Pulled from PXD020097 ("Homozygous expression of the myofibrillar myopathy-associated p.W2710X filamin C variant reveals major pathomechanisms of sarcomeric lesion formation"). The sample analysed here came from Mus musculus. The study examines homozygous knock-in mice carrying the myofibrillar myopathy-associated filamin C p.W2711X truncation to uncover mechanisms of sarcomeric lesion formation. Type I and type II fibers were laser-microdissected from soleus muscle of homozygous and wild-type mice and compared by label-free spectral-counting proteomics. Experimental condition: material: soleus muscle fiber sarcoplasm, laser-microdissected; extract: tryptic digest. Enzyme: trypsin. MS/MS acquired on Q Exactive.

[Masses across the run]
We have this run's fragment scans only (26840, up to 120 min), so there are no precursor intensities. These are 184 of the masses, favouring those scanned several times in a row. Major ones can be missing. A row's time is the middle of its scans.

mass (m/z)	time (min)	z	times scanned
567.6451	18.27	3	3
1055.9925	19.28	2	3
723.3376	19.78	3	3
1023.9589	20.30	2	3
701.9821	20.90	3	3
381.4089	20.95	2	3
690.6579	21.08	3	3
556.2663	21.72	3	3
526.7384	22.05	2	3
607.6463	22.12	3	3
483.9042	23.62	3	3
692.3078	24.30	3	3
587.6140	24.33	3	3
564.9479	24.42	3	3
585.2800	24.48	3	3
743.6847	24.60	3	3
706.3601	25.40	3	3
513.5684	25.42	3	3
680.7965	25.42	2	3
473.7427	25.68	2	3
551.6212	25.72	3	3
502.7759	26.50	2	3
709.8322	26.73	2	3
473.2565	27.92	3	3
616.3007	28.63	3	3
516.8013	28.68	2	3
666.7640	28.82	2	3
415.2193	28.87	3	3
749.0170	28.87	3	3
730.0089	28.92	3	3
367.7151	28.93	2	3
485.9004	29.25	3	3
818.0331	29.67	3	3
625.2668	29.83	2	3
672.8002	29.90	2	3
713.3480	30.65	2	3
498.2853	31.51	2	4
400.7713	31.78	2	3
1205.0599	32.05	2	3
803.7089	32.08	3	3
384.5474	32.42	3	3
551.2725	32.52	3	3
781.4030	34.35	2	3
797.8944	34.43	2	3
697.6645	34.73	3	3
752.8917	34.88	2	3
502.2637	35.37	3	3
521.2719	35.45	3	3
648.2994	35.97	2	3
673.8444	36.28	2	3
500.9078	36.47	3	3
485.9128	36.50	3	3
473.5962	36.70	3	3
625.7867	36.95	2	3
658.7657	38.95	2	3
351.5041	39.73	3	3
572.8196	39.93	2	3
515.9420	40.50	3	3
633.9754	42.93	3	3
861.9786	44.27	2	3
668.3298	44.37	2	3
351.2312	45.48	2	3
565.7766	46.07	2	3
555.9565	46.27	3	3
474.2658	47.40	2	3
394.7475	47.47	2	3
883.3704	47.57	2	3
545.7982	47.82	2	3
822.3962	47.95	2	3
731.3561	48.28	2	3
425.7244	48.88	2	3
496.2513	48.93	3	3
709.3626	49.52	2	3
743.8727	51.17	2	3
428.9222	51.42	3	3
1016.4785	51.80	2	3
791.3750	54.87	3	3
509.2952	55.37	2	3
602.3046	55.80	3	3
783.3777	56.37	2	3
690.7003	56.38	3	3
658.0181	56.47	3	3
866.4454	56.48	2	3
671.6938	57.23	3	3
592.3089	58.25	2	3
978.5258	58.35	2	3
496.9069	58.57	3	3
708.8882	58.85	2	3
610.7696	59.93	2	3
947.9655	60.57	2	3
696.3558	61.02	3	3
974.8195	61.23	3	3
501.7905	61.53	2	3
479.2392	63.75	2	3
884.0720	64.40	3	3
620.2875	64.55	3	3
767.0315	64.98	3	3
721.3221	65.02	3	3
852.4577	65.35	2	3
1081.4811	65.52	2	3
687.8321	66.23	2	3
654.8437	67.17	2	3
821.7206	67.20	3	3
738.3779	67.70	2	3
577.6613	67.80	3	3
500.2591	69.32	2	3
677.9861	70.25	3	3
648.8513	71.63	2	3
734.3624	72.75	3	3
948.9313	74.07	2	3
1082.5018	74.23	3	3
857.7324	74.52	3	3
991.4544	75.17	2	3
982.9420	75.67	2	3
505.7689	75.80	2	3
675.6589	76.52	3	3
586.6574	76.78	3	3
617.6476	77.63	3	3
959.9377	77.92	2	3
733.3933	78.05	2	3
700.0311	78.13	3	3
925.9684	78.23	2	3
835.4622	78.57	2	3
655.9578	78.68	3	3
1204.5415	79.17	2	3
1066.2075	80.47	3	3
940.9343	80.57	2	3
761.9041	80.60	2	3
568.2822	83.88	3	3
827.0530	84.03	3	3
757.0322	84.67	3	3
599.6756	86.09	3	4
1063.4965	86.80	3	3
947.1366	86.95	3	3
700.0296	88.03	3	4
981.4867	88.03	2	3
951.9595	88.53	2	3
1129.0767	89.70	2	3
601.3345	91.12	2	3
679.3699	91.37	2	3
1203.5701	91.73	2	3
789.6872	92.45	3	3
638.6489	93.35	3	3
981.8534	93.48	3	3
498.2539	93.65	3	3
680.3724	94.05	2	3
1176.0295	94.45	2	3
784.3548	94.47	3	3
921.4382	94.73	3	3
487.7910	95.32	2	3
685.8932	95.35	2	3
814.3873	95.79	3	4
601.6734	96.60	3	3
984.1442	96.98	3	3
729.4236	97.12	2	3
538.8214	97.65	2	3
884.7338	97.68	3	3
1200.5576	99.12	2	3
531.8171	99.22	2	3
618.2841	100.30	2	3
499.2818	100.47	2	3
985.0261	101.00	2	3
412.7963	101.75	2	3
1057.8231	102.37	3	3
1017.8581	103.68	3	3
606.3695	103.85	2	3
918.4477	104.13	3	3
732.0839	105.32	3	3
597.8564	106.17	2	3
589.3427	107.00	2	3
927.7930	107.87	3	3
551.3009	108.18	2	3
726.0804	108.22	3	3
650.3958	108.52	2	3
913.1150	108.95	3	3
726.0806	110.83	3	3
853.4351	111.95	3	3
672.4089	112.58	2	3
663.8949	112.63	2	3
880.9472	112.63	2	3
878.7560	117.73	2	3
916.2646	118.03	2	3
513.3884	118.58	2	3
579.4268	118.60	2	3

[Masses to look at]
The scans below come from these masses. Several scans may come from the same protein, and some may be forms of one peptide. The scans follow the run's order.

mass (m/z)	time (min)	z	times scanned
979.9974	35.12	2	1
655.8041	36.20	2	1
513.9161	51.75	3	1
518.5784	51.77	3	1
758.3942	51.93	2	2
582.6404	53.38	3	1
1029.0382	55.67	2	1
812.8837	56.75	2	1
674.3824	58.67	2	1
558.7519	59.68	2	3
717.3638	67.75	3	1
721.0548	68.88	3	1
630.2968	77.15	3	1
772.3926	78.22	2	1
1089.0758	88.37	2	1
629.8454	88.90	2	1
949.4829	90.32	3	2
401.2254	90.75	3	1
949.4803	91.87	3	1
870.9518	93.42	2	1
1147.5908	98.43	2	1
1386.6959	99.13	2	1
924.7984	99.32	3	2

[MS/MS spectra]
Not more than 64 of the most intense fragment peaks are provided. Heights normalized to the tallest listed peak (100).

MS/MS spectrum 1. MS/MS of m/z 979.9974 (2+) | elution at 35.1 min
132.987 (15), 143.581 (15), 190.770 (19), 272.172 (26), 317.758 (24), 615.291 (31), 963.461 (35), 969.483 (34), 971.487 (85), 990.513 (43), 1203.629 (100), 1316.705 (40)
Peaks accounted for: 1203.629 (y10); 971.487 (precursor-NH3^2); 990.513 (y8); 1316.705 (y11); 969.483 (b8); 272.172 (y2)
Peptide: LYDNHLGK(+27.99)SNNFQKPR 40%; something else 60%

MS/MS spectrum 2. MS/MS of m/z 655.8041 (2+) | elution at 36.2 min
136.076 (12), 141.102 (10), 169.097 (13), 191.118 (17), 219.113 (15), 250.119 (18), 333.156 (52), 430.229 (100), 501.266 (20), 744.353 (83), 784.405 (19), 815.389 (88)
Peaks accounted for: 430.229 (y4); 815.389 (y9); 744.353 (y8); 333.156 (b3); 501.266 (y5); 191.118 (a2); 219.113 (b2); 169.097 (AP internal); 136.076 (Y immonium); 141.102 (AP-CO internal)
Peptide: FANYAGADAPADK 99%

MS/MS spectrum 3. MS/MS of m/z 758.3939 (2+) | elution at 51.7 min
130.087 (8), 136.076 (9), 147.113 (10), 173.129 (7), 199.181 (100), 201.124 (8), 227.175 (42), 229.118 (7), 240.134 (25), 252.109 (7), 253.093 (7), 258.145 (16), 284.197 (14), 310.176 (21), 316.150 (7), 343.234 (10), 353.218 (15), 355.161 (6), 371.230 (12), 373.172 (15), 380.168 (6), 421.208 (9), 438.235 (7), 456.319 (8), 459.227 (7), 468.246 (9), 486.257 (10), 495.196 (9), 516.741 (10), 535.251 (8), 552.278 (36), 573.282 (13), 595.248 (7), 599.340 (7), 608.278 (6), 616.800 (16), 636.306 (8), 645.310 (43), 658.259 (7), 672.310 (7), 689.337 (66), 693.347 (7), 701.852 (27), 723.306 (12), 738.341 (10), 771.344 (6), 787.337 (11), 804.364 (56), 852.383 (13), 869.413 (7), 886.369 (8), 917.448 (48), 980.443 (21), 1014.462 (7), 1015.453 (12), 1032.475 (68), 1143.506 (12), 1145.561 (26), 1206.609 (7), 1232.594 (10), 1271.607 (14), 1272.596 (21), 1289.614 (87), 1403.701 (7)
Peaks accounted for: 199.181 (a2); 1289.614 (y11); 1032.475 (y8); 689.337 (y5); 804.364 (y6); 917.448 (y7); 645.310 (y11^2); 227.175 (b2); 552.278 (y4); 701.852 (y12^2); 1145.561 (y9); 240.134 (LGS-H2O internal); 1272.596 (y11-NH3); 310.176 (y2); 616.800 (y10^2); 258.145 (LGS internal); 373.172 (GSLD internal); 353.218 (b4-H2O); 1271.607 (y11-H2O); 284.197 (b3); 573.282 (y9^2); 371.230 (b4); 1015.453 (y8-NH3); 787.337 (y6-NH3); 147.113 (y1); 1232.594 (y10); 343.234 (a4); 516.741 (y8^2); 495.196 (DHNQ internal); 136.076 (Y immonium); 421.208 (y3-NH3); 636.306 (y11-H2O^2); 535.251 (y4-NH3); 130.087 (y1-NH3); 201.124 (SL internal); 459.227 (y7^2); 253.093 (DH internal); 438.235 (y3); 316.150 (SLD internal); 229.118 (LD internal); 252.109 (HN internal); 1206.609 (b11); 173.129 (SL-CO internal); 599.340 (b6); 672.310 (y5-NH3); 1014.462 (y8-H2O); 380.168 (HNQ internal)
Peptide: LLGSLDIDHNQYK 99%

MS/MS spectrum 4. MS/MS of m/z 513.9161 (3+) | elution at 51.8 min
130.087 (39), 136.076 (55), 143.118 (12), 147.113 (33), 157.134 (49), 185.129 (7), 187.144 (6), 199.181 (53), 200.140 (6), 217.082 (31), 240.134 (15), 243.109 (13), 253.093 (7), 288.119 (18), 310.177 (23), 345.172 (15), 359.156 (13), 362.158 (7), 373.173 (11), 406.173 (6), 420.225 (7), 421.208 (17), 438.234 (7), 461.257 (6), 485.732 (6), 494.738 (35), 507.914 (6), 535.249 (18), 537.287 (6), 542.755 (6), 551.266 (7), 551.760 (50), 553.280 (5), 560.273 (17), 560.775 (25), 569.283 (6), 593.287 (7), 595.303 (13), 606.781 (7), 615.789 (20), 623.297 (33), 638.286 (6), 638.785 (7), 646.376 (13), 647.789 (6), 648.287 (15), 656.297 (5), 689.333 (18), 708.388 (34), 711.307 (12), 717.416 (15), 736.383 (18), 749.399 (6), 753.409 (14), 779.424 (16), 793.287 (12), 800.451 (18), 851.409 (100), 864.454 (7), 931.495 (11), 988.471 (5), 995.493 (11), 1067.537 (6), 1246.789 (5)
Compared with scan 3, the neutral mass is about 23.95 Da heavier. Recurring here: that scan's y1, y2, y3 and y5. Shifted by that mass: scan 3's b6 to 623.297.
Peaks accounted for: 851.409 (b8); 136.076 (Y immonium); 199.181 (a2); 551.760 (b10^2); 130.087 (y1-NH3); 494.738 (b9^2); 708.388 (a7); 623.297 (b6); 147.113 (y1); 310.177 (y2); 615.789 (b11^2); 736.383 (b7); 689.333 (y5); 535.249 (y4-NH3); 421.208 (y3-NH3); 345.172 (y5^2); 648.287 (y11-H2O^2); 243.109 (NQ internal); 595.303 (a6); 606.781 (b11-H2O^2); 420.225 (y3-H2O); 438.234 (y3); 253.093 (DH internal); 406.173 (NQY internal); 542.755 (b10-H2O^2); 507.914 (precursor-H2O^3); 485.732 (b9-H2O^2); 988.471 (b9)
Peptide: LLGSLDIDHNQYK, carrying an aluminium ion in place of three protons (+23.958 Da) at an undetermined site 90%

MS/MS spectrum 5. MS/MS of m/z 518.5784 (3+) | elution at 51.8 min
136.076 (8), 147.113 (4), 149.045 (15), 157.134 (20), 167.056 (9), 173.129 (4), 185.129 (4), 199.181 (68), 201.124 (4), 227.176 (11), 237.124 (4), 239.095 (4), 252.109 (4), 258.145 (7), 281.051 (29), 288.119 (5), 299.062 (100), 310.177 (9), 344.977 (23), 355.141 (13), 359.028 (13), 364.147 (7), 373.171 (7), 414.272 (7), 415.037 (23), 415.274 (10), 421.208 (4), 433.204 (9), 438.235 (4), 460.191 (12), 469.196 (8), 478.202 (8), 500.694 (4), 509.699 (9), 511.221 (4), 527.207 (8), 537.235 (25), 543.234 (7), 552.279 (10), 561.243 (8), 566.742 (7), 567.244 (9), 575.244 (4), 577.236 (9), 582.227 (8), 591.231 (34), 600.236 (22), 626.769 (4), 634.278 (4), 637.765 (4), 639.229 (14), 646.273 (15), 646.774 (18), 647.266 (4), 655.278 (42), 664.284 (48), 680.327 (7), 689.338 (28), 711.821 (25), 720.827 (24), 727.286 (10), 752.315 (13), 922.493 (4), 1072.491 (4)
Peaks accounted for: nothing assigned
Peptide: unknown

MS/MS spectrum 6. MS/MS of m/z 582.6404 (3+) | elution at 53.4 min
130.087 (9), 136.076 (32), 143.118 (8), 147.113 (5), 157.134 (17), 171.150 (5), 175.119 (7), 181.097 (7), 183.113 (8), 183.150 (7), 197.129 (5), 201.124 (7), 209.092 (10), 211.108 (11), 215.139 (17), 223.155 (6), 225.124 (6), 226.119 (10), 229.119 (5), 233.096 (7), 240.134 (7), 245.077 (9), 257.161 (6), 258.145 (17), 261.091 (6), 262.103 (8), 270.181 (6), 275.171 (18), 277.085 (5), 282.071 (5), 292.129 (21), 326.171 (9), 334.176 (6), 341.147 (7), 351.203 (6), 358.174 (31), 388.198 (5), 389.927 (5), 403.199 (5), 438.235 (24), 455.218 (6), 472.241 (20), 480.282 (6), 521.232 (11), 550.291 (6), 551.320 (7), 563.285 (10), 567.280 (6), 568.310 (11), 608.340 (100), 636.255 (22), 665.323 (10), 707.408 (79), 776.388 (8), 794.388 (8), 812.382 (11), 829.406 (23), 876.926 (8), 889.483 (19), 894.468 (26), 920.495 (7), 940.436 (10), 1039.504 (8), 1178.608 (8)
Peaks accounted for: 608.340 (y5); 707.408 (y6); 136.076 (Y immonium); 358.174 (b3); 438.235 (y3); 292.129 (YQ internal); 275.171 (y2); 258.145 (y2-NH3); 211.108 (y3-NH3^2); 568.310 (b5); 940.436 (b8); 665.323 (b6-NH3); 226.119 (b2-NH3); 130.087 (y1-NH3); 326.171 (DPL internal); 1039.504 (b9); 1178.608 (y10); 201.124 (T(+27.99)V-CO internal); 341.147 (b3-NH3); 551.320 (y4); 270.181 (VGL internal); 257.161 (y2-H2O); 334.176 (GLY internal); 229.119 (T(+27.99)V internal); 147.113 (y1)
Peptide: NKDPLNET(+27.99)VVGLYQK 85%; something else 15%

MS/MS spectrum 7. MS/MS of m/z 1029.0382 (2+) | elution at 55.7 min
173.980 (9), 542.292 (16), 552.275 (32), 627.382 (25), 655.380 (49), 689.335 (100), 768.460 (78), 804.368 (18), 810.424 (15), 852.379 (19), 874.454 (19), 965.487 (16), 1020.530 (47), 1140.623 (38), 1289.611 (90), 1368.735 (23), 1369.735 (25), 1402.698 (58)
Relative to scan 3, this peptide measures about 541.29 Da heavier. Recurring here: that scan's y4, y5, y6 and y11. Shifted by that mass: scan 3's b2 to 768.460 (b7 here), b6 to 1140.623 (b11 here).
Peaks accounted for: 689.335 (y5); 1289.611 (y11); 768.460 (b7); 1402.698 (y12); 655.380 (b6); 1020.530 (precursor-NH3^2); 1140.623 (b11); 552.275 (y4); 1369.735 (b13 isotope); 627.382 (a6); 1368.735 (b13); 874.454 (b16^2); 804.368 (y6); 542.292 (b5); 810.424 (b15^2)
Peptide: KGAEK(+27.99)LLGSLDIDHNQYK 70%; (+27.99)-KGAEKLLGSLDIDHNQYK 15%; something else 15%

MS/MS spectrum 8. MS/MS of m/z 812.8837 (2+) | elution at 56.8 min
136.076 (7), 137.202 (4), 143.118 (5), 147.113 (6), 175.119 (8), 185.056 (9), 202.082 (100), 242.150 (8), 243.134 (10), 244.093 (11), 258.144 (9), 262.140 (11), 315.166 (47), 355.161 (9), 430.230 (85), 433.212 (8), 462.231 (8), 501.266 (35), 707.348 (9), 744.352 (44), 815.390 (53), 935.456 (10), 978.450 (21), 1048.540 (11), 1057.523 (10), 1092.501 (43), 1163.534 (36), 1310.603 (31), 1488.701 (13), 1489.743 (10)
Relative to scan 2, the neutral mass is about 314.16 Da heavier. The peaks in common include that scan's y4, y5, y8 and y9.
Peaks accounted for: 202.082 (b2); 430.230 (y4); 815.390 (y9); 315.166 (b3); 744.352 (y8); 1092.501 (y11); 1163.534 (y12); 501.266 (y5); 1310.603 (y13); 978.450 (y10); 244.093 (GAD internal); 262.140 (y2); 185.056 (b2-NH3); 355.161 (ADAP internal); 462.231 (b4); 136.076 (Y immonium); 147.113 (y1)
Peptide: SNLFANYAGADAPADK 99%

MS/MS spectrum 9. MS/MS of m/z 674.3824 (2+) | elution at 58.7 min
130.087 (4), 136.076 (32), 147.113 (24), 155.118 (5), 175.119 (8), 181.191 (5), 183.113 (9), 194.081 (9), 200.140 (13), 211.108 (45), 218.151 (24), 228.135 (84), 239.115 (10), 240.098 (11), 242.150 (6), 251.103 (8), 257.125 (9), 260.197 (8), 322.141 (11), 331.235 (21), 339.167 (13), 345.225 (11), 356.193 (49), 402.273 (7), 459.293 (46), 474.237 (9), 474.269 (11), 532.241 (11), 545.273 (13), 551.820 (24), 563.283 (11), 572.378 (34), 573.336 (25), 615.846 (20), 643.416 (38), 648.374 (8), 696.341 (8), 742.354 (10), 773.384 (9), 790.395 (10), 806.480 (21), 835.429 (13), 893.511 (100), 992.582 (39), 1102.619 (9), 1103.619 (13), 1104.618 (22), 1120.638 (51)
Peaks accounted for: 893.511 (y9); 228.135 (b2); 1120.638 (y11); 356.193 (b3); 459.293 (y5); 211.108 (b2-NH3); 992.582 (y10); 643.416 (y7); 572.378 (y6); 136.076 (Y immonium); 147.113 (y1); 218.151 (y2); 551.820 (y11-H2O^2); 806.480 (y8); 331.235 (y3); 615.846 (y12-H2O^2); 200.140 (a2); 339.167 (b3-NH3); 1103.619 (y11-NH3); 322.141 (SYA internal); 257.125 (QQ internal); 1102.619 (y11-H2O); 251.103 (SY internal); 402.273 (y4); 242.150 (AIG internal); 130.087 (y1-NH3)
Peptide: VQQVSYAIGALAK 99%

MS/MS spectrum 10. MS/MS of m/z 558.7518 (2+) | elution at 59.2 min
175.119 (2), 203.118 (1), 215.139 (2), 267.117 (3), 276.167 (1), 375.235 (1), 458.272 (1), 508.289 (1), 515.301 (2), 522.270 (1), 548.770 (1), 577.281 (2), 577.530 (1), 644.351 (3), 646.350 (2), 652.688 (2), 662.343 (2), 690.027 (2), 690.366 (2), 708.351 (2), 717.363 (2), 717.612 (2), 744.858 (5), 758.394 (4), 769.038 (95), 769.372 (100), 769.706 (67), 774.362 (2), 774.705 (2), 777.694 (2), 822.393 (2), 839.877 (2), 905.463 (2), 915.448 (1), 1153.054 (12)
Peaks accounted for: 758.394 (y6-CH4SO); 644.351 (y5-CH4SO); 267.117 (a2); 175.119 (y1); 822.393 (y6); 708.351 (y5); 905.463 (y7-CH4SO); 375.235 (y3); 458.272 (y4-CH4SO); 522.270 (y4); 276.167 (y2)
Peptide: M(+15.99)FNWM(+15.99)VTR 90%

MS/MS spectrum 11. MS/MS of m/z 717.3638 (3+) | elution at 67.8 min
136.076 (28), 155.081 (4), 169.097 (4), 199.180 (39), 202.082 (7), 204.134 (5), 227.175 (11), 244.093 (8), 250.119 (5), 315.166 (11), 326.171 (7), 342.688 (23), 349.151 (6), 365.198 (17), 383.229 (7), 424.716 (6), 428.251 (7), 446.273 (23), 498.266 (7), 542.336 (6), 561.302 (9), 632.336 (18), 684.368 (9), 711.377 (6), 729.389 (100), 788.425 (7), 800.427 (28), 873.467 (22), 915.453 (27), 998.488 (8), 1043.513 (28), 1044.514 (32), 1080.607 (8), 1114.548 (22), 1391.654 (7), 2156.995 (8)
Peaks accounted for: 729.389 (y6); 199.180 (a2); 1044.514 (y10 isotope); 136.076 (Y immonium); 800.427 (y7); 1043.513 (y10); 915.453 (y8); 446.273 (y3); 873.467 (b8); 1114.548 (y11); 632.336 (y5); 365.198 (y6^2); 227.175 (b2); 561.302 (y4); 1391.654 (y13); 202.082 (SN internal); 428.251 (b4); 711.377 (y6-H2O); 204.134 (y2); 169.097 (AP internal)
Peptide: LLSNLFANYAGADAPADK(+114.03)GK 90%

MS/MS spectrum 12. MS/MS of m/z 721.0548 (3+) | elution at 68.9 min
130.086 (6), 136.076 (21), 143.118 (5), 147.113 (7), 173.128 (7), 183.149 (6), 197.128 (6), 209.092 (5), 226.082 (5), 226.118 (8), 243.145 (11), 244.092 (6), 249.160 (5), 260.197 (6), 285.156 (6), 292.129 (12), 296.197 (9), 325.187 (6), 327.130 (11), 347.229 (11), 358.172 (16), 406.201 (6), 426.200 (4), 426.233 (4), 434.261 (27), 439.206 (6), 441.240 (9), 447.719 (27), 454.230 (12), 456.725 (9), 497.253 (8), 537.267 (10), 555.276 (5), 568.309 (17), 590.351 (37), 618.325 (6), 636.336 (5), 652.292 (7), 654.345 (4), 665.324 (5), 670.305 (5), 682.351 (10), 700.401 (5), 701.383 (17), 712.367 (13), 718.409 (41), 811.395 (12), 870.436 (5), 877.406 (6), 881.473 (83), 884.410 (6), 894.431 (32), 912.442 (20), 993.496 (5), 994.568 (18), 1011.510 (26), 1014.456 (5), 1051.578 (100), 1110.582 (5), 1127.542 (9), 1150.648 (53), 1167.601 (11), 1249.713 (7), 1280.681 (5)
Relative to scan 6, this peptide measures about 415.24 Da heavier. Shared peaks include scan 6's b3, b5 and y1.
Peaks accounted for: 1051.578 (y9); 881.473 (y7); 1150.648 (y10); 718.409 (y6); 590.351 (y5); 894.431 (b8-H2O); 447.719 (b8-H2O^2); 434.261 (y4); 1011.510 (b9); 136.076 (Y immonium); 912.442 (b8); 701.383 (y6-NH3); 568.309 (b5); 358.172 (b3); 292.129 (YQ internal); 811.395 (b7); 454.230 (PLNE internal); 347.229 (y3); 1167.601 (b11); 243.145 (b2); 682.351 (b6); 441.240 (y7^2); 456.725 (b8^2); 226.118 (b2-NH3); 497.253 (b9-H2O^2); 147.113 (y1); 1249.713 (y11); 325.187 (PLN internal); 130.086 (y1-NH3); 244.092 (NE internal); 406.201 (b7^2); 285.156 (QK(+27.99) internal); 260.197 (y2); 700.401 (y6-H2O); 555.276 (PLNET internal); 1110.582 (b10); 665.324 (b6-NH3); 226.082 (NE-H2O internal); 1280.681 (b12); 993.496 (b9-H2O); 654.345 (PLNETV internal)
Peptide: NKDPLNETVVGLYQK(+27.99)SSLK 90%

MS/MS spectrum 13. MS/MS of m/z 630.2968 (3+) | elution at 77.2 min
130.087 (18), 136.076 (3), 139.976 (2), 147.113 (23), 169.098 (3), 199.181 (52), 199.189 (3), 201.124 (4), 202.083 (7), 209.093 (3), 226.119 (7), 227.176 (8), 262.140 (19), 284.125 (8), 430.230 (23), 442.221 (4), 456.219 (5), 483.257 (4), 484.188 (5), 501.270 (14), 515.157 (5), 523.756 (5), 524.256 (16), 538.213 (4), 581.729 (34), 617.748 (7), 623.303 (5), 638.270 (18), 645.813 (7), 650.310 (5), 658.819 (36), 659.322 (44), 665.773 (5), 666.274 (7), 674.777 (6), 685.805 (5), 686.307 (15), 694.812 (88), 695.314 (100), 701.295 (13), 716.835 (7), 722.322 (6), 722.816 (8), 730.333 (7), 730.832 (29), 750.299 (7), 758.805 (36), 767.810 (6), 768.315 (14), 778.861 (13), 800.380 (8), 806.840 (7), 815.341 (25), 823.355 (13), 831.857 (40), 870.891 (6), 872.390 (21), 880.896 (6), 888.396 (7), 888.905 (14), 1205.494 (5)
Peaks accounted for: 199.181 (a2); 831.857 (y16^2); 430.230 (y4); 147.113 (y1); 262.140 (y2); 130.087 (y1-NH3); 501.270 (y5); 888.905 (y17^2 isotope); 227.176 (b2); 284.125 (PAD internal); 888.396 (y17^2); 666.274 (y13-H2O^2 isotope); 674.777 (y13^2); 722.322 (y14-H2O^2); 665.773 (y13-H2O^2); 483.257 (y5-H2O); 136.076 (Y immonium)
Peptide: LLSNLFANYAGADAPADK, carrying a calcium ion in place of two protons (+37.947 Da) at an undetermined site 40%; something else 60%

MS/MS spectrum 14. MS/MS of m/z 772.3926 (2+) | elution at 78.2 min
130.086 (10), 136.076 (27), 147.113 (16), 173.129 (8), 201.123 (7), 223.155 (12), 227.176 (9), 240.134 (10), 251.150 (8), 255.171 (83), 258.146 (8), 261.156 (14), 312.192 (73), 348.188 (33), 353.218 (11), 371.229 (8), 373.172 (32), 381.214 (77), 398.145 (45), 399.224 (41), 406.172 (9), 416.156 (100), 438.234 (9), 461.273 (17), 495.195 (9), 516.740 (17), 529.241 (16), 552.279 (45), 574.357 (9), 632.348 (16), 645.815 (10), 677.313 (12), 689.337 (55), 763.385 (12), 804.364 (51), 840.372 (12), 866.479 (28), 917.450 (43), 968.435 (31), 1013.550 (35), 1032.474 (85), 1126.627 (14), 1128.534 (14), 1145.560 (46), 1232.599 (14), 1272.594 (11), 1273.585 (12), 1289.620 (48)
Against scan 3, the neutral mass is about 28.00 Da heavier. Recurring here: scan 3's y5, y6, y7, y8, y8^2, y9, y10 and y11. Moved by the same mass: scan 3's b2 to 255.171, b3 to 312.192, b4 to 399.224.
Peaks accounted for: 1032.474 (y8); 255.171 (b2); 381.214 (b4-H2O); 312.192 (b3); 689.337 (y5); 804.364 (y6); 1289.620 (y11); 1145.560 (y9); 552.279 (y4); 917.450 (y7); 399.224 (b4); 373.172 (GSLD internal); 136.076 (Y immonium); 516.740 (y8^2); 147.113 (y1); 1128.534 (y9-NH3); 1232.599 (y10); 763.385 (precursor-H2O^2); 1272.594 (y11-NH3); 240.134 (LGS-H2O internal); 130.086 (y1-NH3); 438.234 (y3); 227.176 (a2); 495.195 (DHNQ internal); 406.172 (NQY internal); 173.129 (SL-CO internal); 371.229 (a4); 258.146 (LGS internal); 201.123 (SL internal)
Peptide: (+27.99)-LLGSLDIDHNQYK 90%

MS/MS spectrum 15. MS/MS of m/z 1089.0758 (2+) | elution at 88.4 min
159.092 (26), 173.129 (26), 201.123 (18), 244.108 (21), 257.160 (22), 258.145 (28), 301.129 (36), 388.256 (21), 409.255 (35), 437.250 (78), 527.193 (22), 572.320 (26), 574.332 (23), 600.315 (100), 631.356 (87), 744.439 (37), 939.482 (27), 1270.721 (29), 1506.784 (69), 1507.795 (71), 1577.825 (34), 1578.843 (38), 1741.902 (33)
Peaks accounted for: 600.315 (b5); 631.356 (y5); 437.250 (b4); 1507.795 (y13 isotope); 1506.784 (y13); 744.439 (y6); 301.129 (HY internal); 409.255 (a4); 1577.825 (y14); 258.145 (y2-NH3); 939.482 (y16^2); 159.092 (W immonium); 173.129 (a2); 572.320 (a5); 574.332 (y4); 257.160 (y2-H2O); 388.256 (y3); 244.108 (GW internal); 201.123 (b2)
Peptide: SLVHYAGTVDYNILGWLQK 99%

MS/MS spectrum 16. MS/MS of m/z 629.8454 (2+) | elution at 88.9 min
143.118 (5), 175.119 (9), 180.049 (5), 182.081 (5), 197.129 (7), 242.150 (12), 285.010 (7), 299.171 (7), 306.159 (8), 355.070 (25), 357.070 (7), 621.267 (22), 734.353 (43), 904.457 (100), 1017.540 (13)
Peaks accounted for: 904.457 (y7); 734.353 (y5); 621.267 (y4); 1017.540 (y8); 242.150 (b3); 175.119 (y1); 306.159 (y2)
Peptide: AGLLGLLE(+57.02)EMR 35%; AGLLGLLEE(+57.02)MR 35%; something else 30%

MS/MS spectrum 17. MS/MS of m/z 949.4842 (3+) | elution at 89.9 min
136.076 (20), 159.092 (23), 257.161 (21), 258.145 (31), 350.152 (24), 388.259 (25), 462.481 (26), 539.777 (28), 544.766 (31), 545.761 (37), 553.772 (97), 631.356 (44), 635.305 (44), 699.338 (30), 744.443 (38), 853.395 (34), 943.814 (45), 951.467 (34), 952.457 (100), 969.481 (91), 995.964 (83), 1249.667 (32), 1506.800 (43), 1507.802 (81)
Peaks accounted for: 952.457 (b8-NH3); 553.772 (b9^2); 969.481 (b8); 943.814 (precursor-NH3^3); 635.305 (b10^2); 631.356 (y5); 1506.800 (y13); 744.443 (y6); 951.467 (b8-H2O); 853.395 (b7-NH3); 1249.667 (y10); 544.766 (b9-H2O^2); 258.145 (y2-NH3); 699.338 (b12^2); 388.259 (y3); 159.092 (W immonium); 257.161 (y2-H2O); 136.076 (Y immonium)
Peptide: QEAH(+57.02)FSLVHYAGTVDYNILGWLQK 15%; (+57.02)-QEAHFSLVHYAGTVDYNILGWLQK 10%; something else 75%

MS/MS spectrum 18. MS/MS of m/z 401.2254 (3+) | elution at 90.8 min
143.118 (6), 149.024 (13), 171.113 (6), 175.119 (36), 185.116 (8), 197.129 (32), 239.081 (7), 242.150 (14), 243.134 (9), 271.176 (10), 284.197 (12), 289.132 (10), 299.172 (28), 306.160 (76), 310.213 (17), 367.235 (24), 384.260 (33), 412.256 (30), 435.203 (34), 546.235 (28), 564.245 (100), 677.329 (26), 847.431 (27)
Peaks accounted for: 564.245 (y4); 306.160 (y2); 175.119 (y1); 435.203 (y3); 384.260 (a5); 412.256 (b5); 546.235 (y4-H2O); 847.431 (y7); 677.329 (y5); 242.150 (b3); 284.197 (GLL internal); 289.132 (y2-NH3); 243.134 (LE internal); 171.113 (GL internal); 143.118 (GL-CO internal)
Peptide: AGLLGLLEEMR 99%

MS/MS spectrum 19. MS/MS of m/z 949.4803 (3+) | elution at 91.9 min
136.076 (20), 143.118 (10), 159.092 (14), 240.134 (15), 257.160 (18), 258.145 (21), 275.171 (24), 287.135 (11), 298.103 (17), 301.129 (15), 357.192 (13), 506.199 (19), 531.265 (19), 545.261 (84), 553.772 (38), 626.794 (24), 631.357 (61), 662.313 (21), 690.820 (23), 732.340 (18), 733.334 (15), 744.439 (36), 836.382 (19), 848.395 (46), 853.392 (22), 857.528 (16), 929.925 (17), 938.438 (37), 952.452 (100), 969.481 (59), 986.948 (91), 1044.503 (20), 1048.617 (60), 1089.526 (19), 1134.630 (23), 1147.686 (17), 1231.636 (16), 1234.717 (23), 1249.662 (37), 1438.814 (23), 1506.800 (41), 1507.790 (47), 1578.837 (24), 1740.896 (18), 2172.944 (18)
Peaks accounted for: 952.452 (b8-NH3); 986.948 (b17-NH3^2); 545.261 (b9-NH3^2); 631.357 (y5); 969.481 (b8); 1507.790 (y13 isotope); 848.395 (b15-NH3^2); 1506.800 (y13); 553.772 (b9^2); 938.438 (b16^2); 1249.662 (y10); 744.439 (y6); 275.171 (y2); 626.794 (b10-NH3^2); 690.820 (b12-NH3^2); 1134.630 (y9); 853.392 (b7-NH3); 258.145 (y2-NH3); 662.313 (b11-NH3^2); 136.076 (Y immonium); 506.199 (b4-NH3); 1740.896 (y15); 257.160 (y2-H2O); 298.103 (b2-NH3); 929.925 (b16-NH3^2); 1231.636 (y10-H2O); 857.528 (y7); 301.129 (HY internal); 159.092 (W immonium); 357.192 (LGW internal); 287.135 (a2)
Peptide: QE(+57.02)AHFSLVHYAGTVDYNILGWLQK 20%; QEAH(+57.02)FSLVHYAGTVDYNILGWLQK 15%; something else 65%

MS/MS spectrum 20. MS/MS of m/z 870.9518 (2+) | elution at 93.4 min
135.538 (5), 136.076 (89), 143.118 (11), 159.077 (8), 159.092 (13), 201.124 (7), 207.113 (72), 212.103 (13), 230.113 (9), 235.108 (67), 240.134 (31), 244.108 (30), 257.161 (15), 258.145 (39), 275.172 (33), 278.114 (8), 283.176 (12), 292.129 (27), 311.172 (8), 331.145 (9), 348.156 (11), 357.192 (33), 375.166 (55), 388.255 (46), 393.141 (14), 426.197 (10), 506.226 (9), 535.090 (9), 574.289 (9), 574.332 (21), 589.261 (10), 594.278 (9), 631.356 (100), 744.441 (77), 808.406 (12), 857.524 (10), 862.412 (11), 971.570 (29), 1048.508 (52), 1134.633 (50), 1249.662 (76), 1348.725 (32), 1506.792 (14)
Against scan 15, the neutral mass is about 436.25 Da lighter. The peaks in common include scan 15's y3, y4, y5, y6 and y13.
Peaks accounted for: 631.356 (y5); 136.076 (Y immonium); 744.441 (y6); 1249.662 (y10); 207.113 (a2); 235.108 (b2); 375.166 (b4-H2O); 1134.633 (y9); 388.255 (y3); 258.145 (y2-NH3); 275.172 (y2); 357.192 (LGW internal); 1348.725 (y11); 244.108 (GW internal); 971.570 (y8); 292.129 (b3); 574.332 (y4); 257.161 (y2-H2O); 1506.792 (y13); 393.141 (DYN internal); 159.092 (W immonium); 212.103 (AGT-H2O internal); 857.524 (y7); 589.261 (b6-H2O); 506.226 (DYNI internal); 230.113 (AGT internal); 278.114 (YN internal); 159.077 (GT internal); 201.124 (TV internal)
Peptide: YAGTVDYNILGWLQK 99%

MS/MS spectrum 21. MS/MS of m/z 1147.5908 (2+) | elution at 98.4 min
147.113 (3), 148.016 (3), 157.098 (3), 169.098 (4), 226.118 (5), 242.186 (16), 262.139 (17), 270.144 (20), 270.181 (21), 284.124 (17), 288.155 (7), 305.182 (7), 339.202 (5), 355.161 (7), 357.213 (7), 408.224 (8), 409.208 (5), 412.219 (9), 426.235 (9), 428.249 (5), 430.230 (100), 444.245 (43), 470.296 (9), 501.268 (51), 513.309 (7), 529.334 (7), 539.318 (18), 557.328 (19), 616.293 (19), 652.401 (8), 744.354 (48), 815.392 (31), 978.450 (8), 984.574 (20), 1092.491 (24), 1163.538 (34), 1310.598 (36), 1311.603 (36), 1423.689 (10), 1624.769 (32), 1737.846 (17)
Against scan 8, the neutral mass is about 669.41 Da heavier. The peaks in common include scan 8's y4, y5, y8, y9, y10, y11, y12 and y13. Shifted by that mass: scan 8's b3 to 984.574 (b9 here).
Peaks accounted for: 430.230 (y4); 501.268 (y5); 744.354 (y8); 444.245 (b4); 1311.603 (y13 isotope); 1310.598 (y13); 1163.538 (y12); 1624.769 (y16); 815.392 (y9); 1092.491 (y11); 270.181 (LK(+27.99) internal); 270.144 (b3-H2O); 984.574 (b9); 557.328 (b5); 616.293 (y6); 539.318 (b5-H2O); 1737.846 (y17); 284.124 (DAP internal); 262.139 (y2); 242.186 (LK(+27.99)-CO internal); 1423.689 (y14); 426.235 (b4-H2O); 412.219 (y4-H2O); 470.296 (SLK(+27.99)L internal); 652.401 (b6-H2O); 978.450 (y10); 357.213 (SLK(+27.99) internal); 529.334 (a5); 288.155 (b3); 355.161 (ADAP internal); 428.249 (LLSN internal); 339.202 (SLK(+27.99)-H2O internal); 169.098 (AP internal); 147.113 (y1)
Peptide: SSLK(+27.99)LLSNLFANYAGADAPADK 90%

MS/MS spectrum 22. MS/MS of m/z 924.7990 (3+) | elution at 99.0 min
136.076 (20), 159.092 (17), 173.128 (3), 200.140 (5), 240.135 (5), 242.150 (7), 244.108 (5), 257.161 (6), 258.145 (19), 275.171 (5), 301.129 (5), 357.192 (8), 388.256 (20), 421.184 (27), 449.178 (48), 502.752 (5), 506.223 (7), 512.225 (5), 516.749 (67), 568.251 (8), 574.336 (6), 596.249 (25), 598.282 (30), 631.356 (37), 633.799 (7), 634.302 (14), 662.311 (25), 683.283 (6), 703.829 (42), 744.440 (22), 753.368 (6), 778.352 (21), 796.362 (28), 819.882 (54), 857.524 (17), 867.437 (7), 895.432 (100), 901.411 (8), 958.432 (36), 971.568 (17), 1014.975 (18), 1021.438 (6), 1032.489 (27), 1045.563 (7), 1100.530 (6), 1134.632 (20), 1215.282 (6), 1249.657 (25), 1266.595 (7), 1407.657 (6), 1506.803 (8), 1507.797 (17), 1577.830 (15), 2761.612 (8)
Against scan 15, the neutral mass is about 595.24 Da heavier. Recurring here: that scan's y3, y4, y5, y6, y13 and y14. Shifted by that mass: that scan's b2 to 796.362 (b7 here), b4 to 1032.489 (b9 here).
Peaks accounted for: 895.432 (b8); 516.749 (b9^2); 819.882 (b15^2); 449.178 (b4); 703.829 (b13-H2O^2); 631.356 (y5); 958.432 (b17^2); 598.282 (b10^2); 796.362 (b7); 1032.489 (b9); 421.184 (a4); 1249.657 (y10); 662.311 (b12^2); 596.249 (b5); 744.440 (y6); 778.352 (b7-H2O); 136.076 (Y immonium); 1134.632 (y9); 388.256 (y3); 258.145 (y2-NH3); 1014.975 (b18^2); 159.092 (W immonium); 857.524 (y7); 971.568 (y8); 1577.830 (y14); 901.411 (b16^2); 1506.803 (y13); 357.192 (LGW internal); 568.251 (a5); 506.223 (DYNI internal); 242.150 (LQ internal); 1045.563 (y18^2); 633.799 (b11^2); 1266.595 (b11); 867.437 (a8); 574.336 (y4); 257.161 (y2-H2O); 683.283 (b6); 753.368 (b14-H2O^2); 244.108 (GW internal); 275.171 (y2); 301.129 (HY internal)
Peptide: (-17.03)-QEAHFSLVHYAGTVDYNILGWLQK 99%

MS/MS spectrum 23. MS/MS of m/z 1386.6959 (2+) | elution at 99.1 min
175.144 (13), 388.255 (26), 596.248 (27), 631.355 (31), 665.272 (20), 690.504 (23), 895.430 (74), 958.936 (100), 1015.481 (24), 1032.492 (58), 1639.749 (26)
The same neutral mass as scan 22, in a different charge state and at about the same time. The peaks in common include scan 22's b5, b8, b9, y3 and y5.
Peaks accounted for: 895.430 (b8); 1032.492 (b9); 631.355 (y5); 596.248 (b5); 388.255 (y3); 665.272 (b6-H2O)
Peptide: (-17.03)-QEAHFSLVHYAGTVDYNILGWLQK 60%; something else 40%

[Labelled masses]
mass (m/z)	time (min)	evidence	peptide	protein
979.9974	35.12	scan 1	LYDNHLGK(+27.99)SNNFQKPR (only a guess)	Myh7 (or a close relative), if the peptide is right
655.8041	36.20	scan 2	FANYAGADAPADK	Myh7
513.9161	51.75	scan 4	LLGSLDIDHNQYK, carrying an aluminium ion in place of three protons (+23.958 Da) at an undetermined site	Myh7 (or a close relative)
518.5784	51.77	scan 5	unknown	-
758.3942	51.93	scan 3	LLGSLDIDHNQYK	Myh7 (or a close relative)
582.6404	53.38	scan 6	NKDPLNET(+27.99)VVGLYQK	Myh7 (or a close relative)
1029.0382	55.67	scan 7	KGAEK(+27.99)LLGSLDIDHNQYK (site uncertain)	Myh7 (or a close relative)
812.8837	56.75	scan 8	SNLFANYAGADAPADK	Myh7
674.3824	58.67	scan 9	VQQVSYAIGALAK	Myh7
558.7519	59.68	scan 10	M(+15.99)FNWM(+15.99)VTR	Myh7 (or a close relative)
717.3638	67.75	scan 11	LLSNLFANYAGADAPADK(+114.03)GK	Myh7
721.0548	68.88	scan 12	NKDPLNETVVGLYQK(+27.99)SSLK	Myh7 (or a close relative)
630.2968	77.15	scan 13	LLSNLFANYAGADAPADK with a calcium ion in place of two protons (+37.947 Da); the site is not settled (only a guess)	Myh7, if the peptide is right
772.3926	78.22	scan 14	(+27.99)-LLGSLDIDHNQYK	Myh7 (or a close relative)
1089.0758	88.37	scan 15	SLVHYAGTVDYNILGWLQK	Myh7
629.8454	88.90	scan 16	AGLLGLLE(+57.02)EMR (only a guess)	Myh7 (or a close relative), if the peptide is right
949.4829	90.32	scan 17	QEAH(+57.02)FSLVHYAGTVDYNILGWLQK (only a guess)	Myh7, if the peptide is right
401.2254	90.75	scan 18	AGLLGLLEEMR	Myh7 (or a close relative)
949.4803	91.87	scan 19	QE(+57.02)AHFSLVHYAGTVDYNILGWLQK (only a guess)	Myh7, if the peptide is right
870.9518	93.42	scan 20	YAGTVDYNILGWLQK	Myh7
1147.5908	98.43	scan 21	SSLK(+27.99)LLSNLFANYAGADAPADK	Myh7
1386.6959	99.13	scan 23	(-17.03)-QEAHFSLVHYAGTVDYNILGWLQK (uncertain)	Myh7, if the peptide is right
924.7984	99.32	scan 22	(-17.03)-QEAHFSLVHYAGTVDYNILGWLQK	Myh7

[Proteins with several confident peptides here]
- Scans 2, 3, 4, 6, 7, 8, 9, 10, 11, 12, 14, 15, 18, 20, 21 and 22: 14 peptides of Myosin-7 (Myh7, Q91Z83). These scans cover residues 417-429, 435-442, 573-635, 740-757 and 767-777 of its 1935 residues. 6 of the peptides could also come from a close relative. Scans 1, 13, 16, 17, 19 and 23 may belong here too.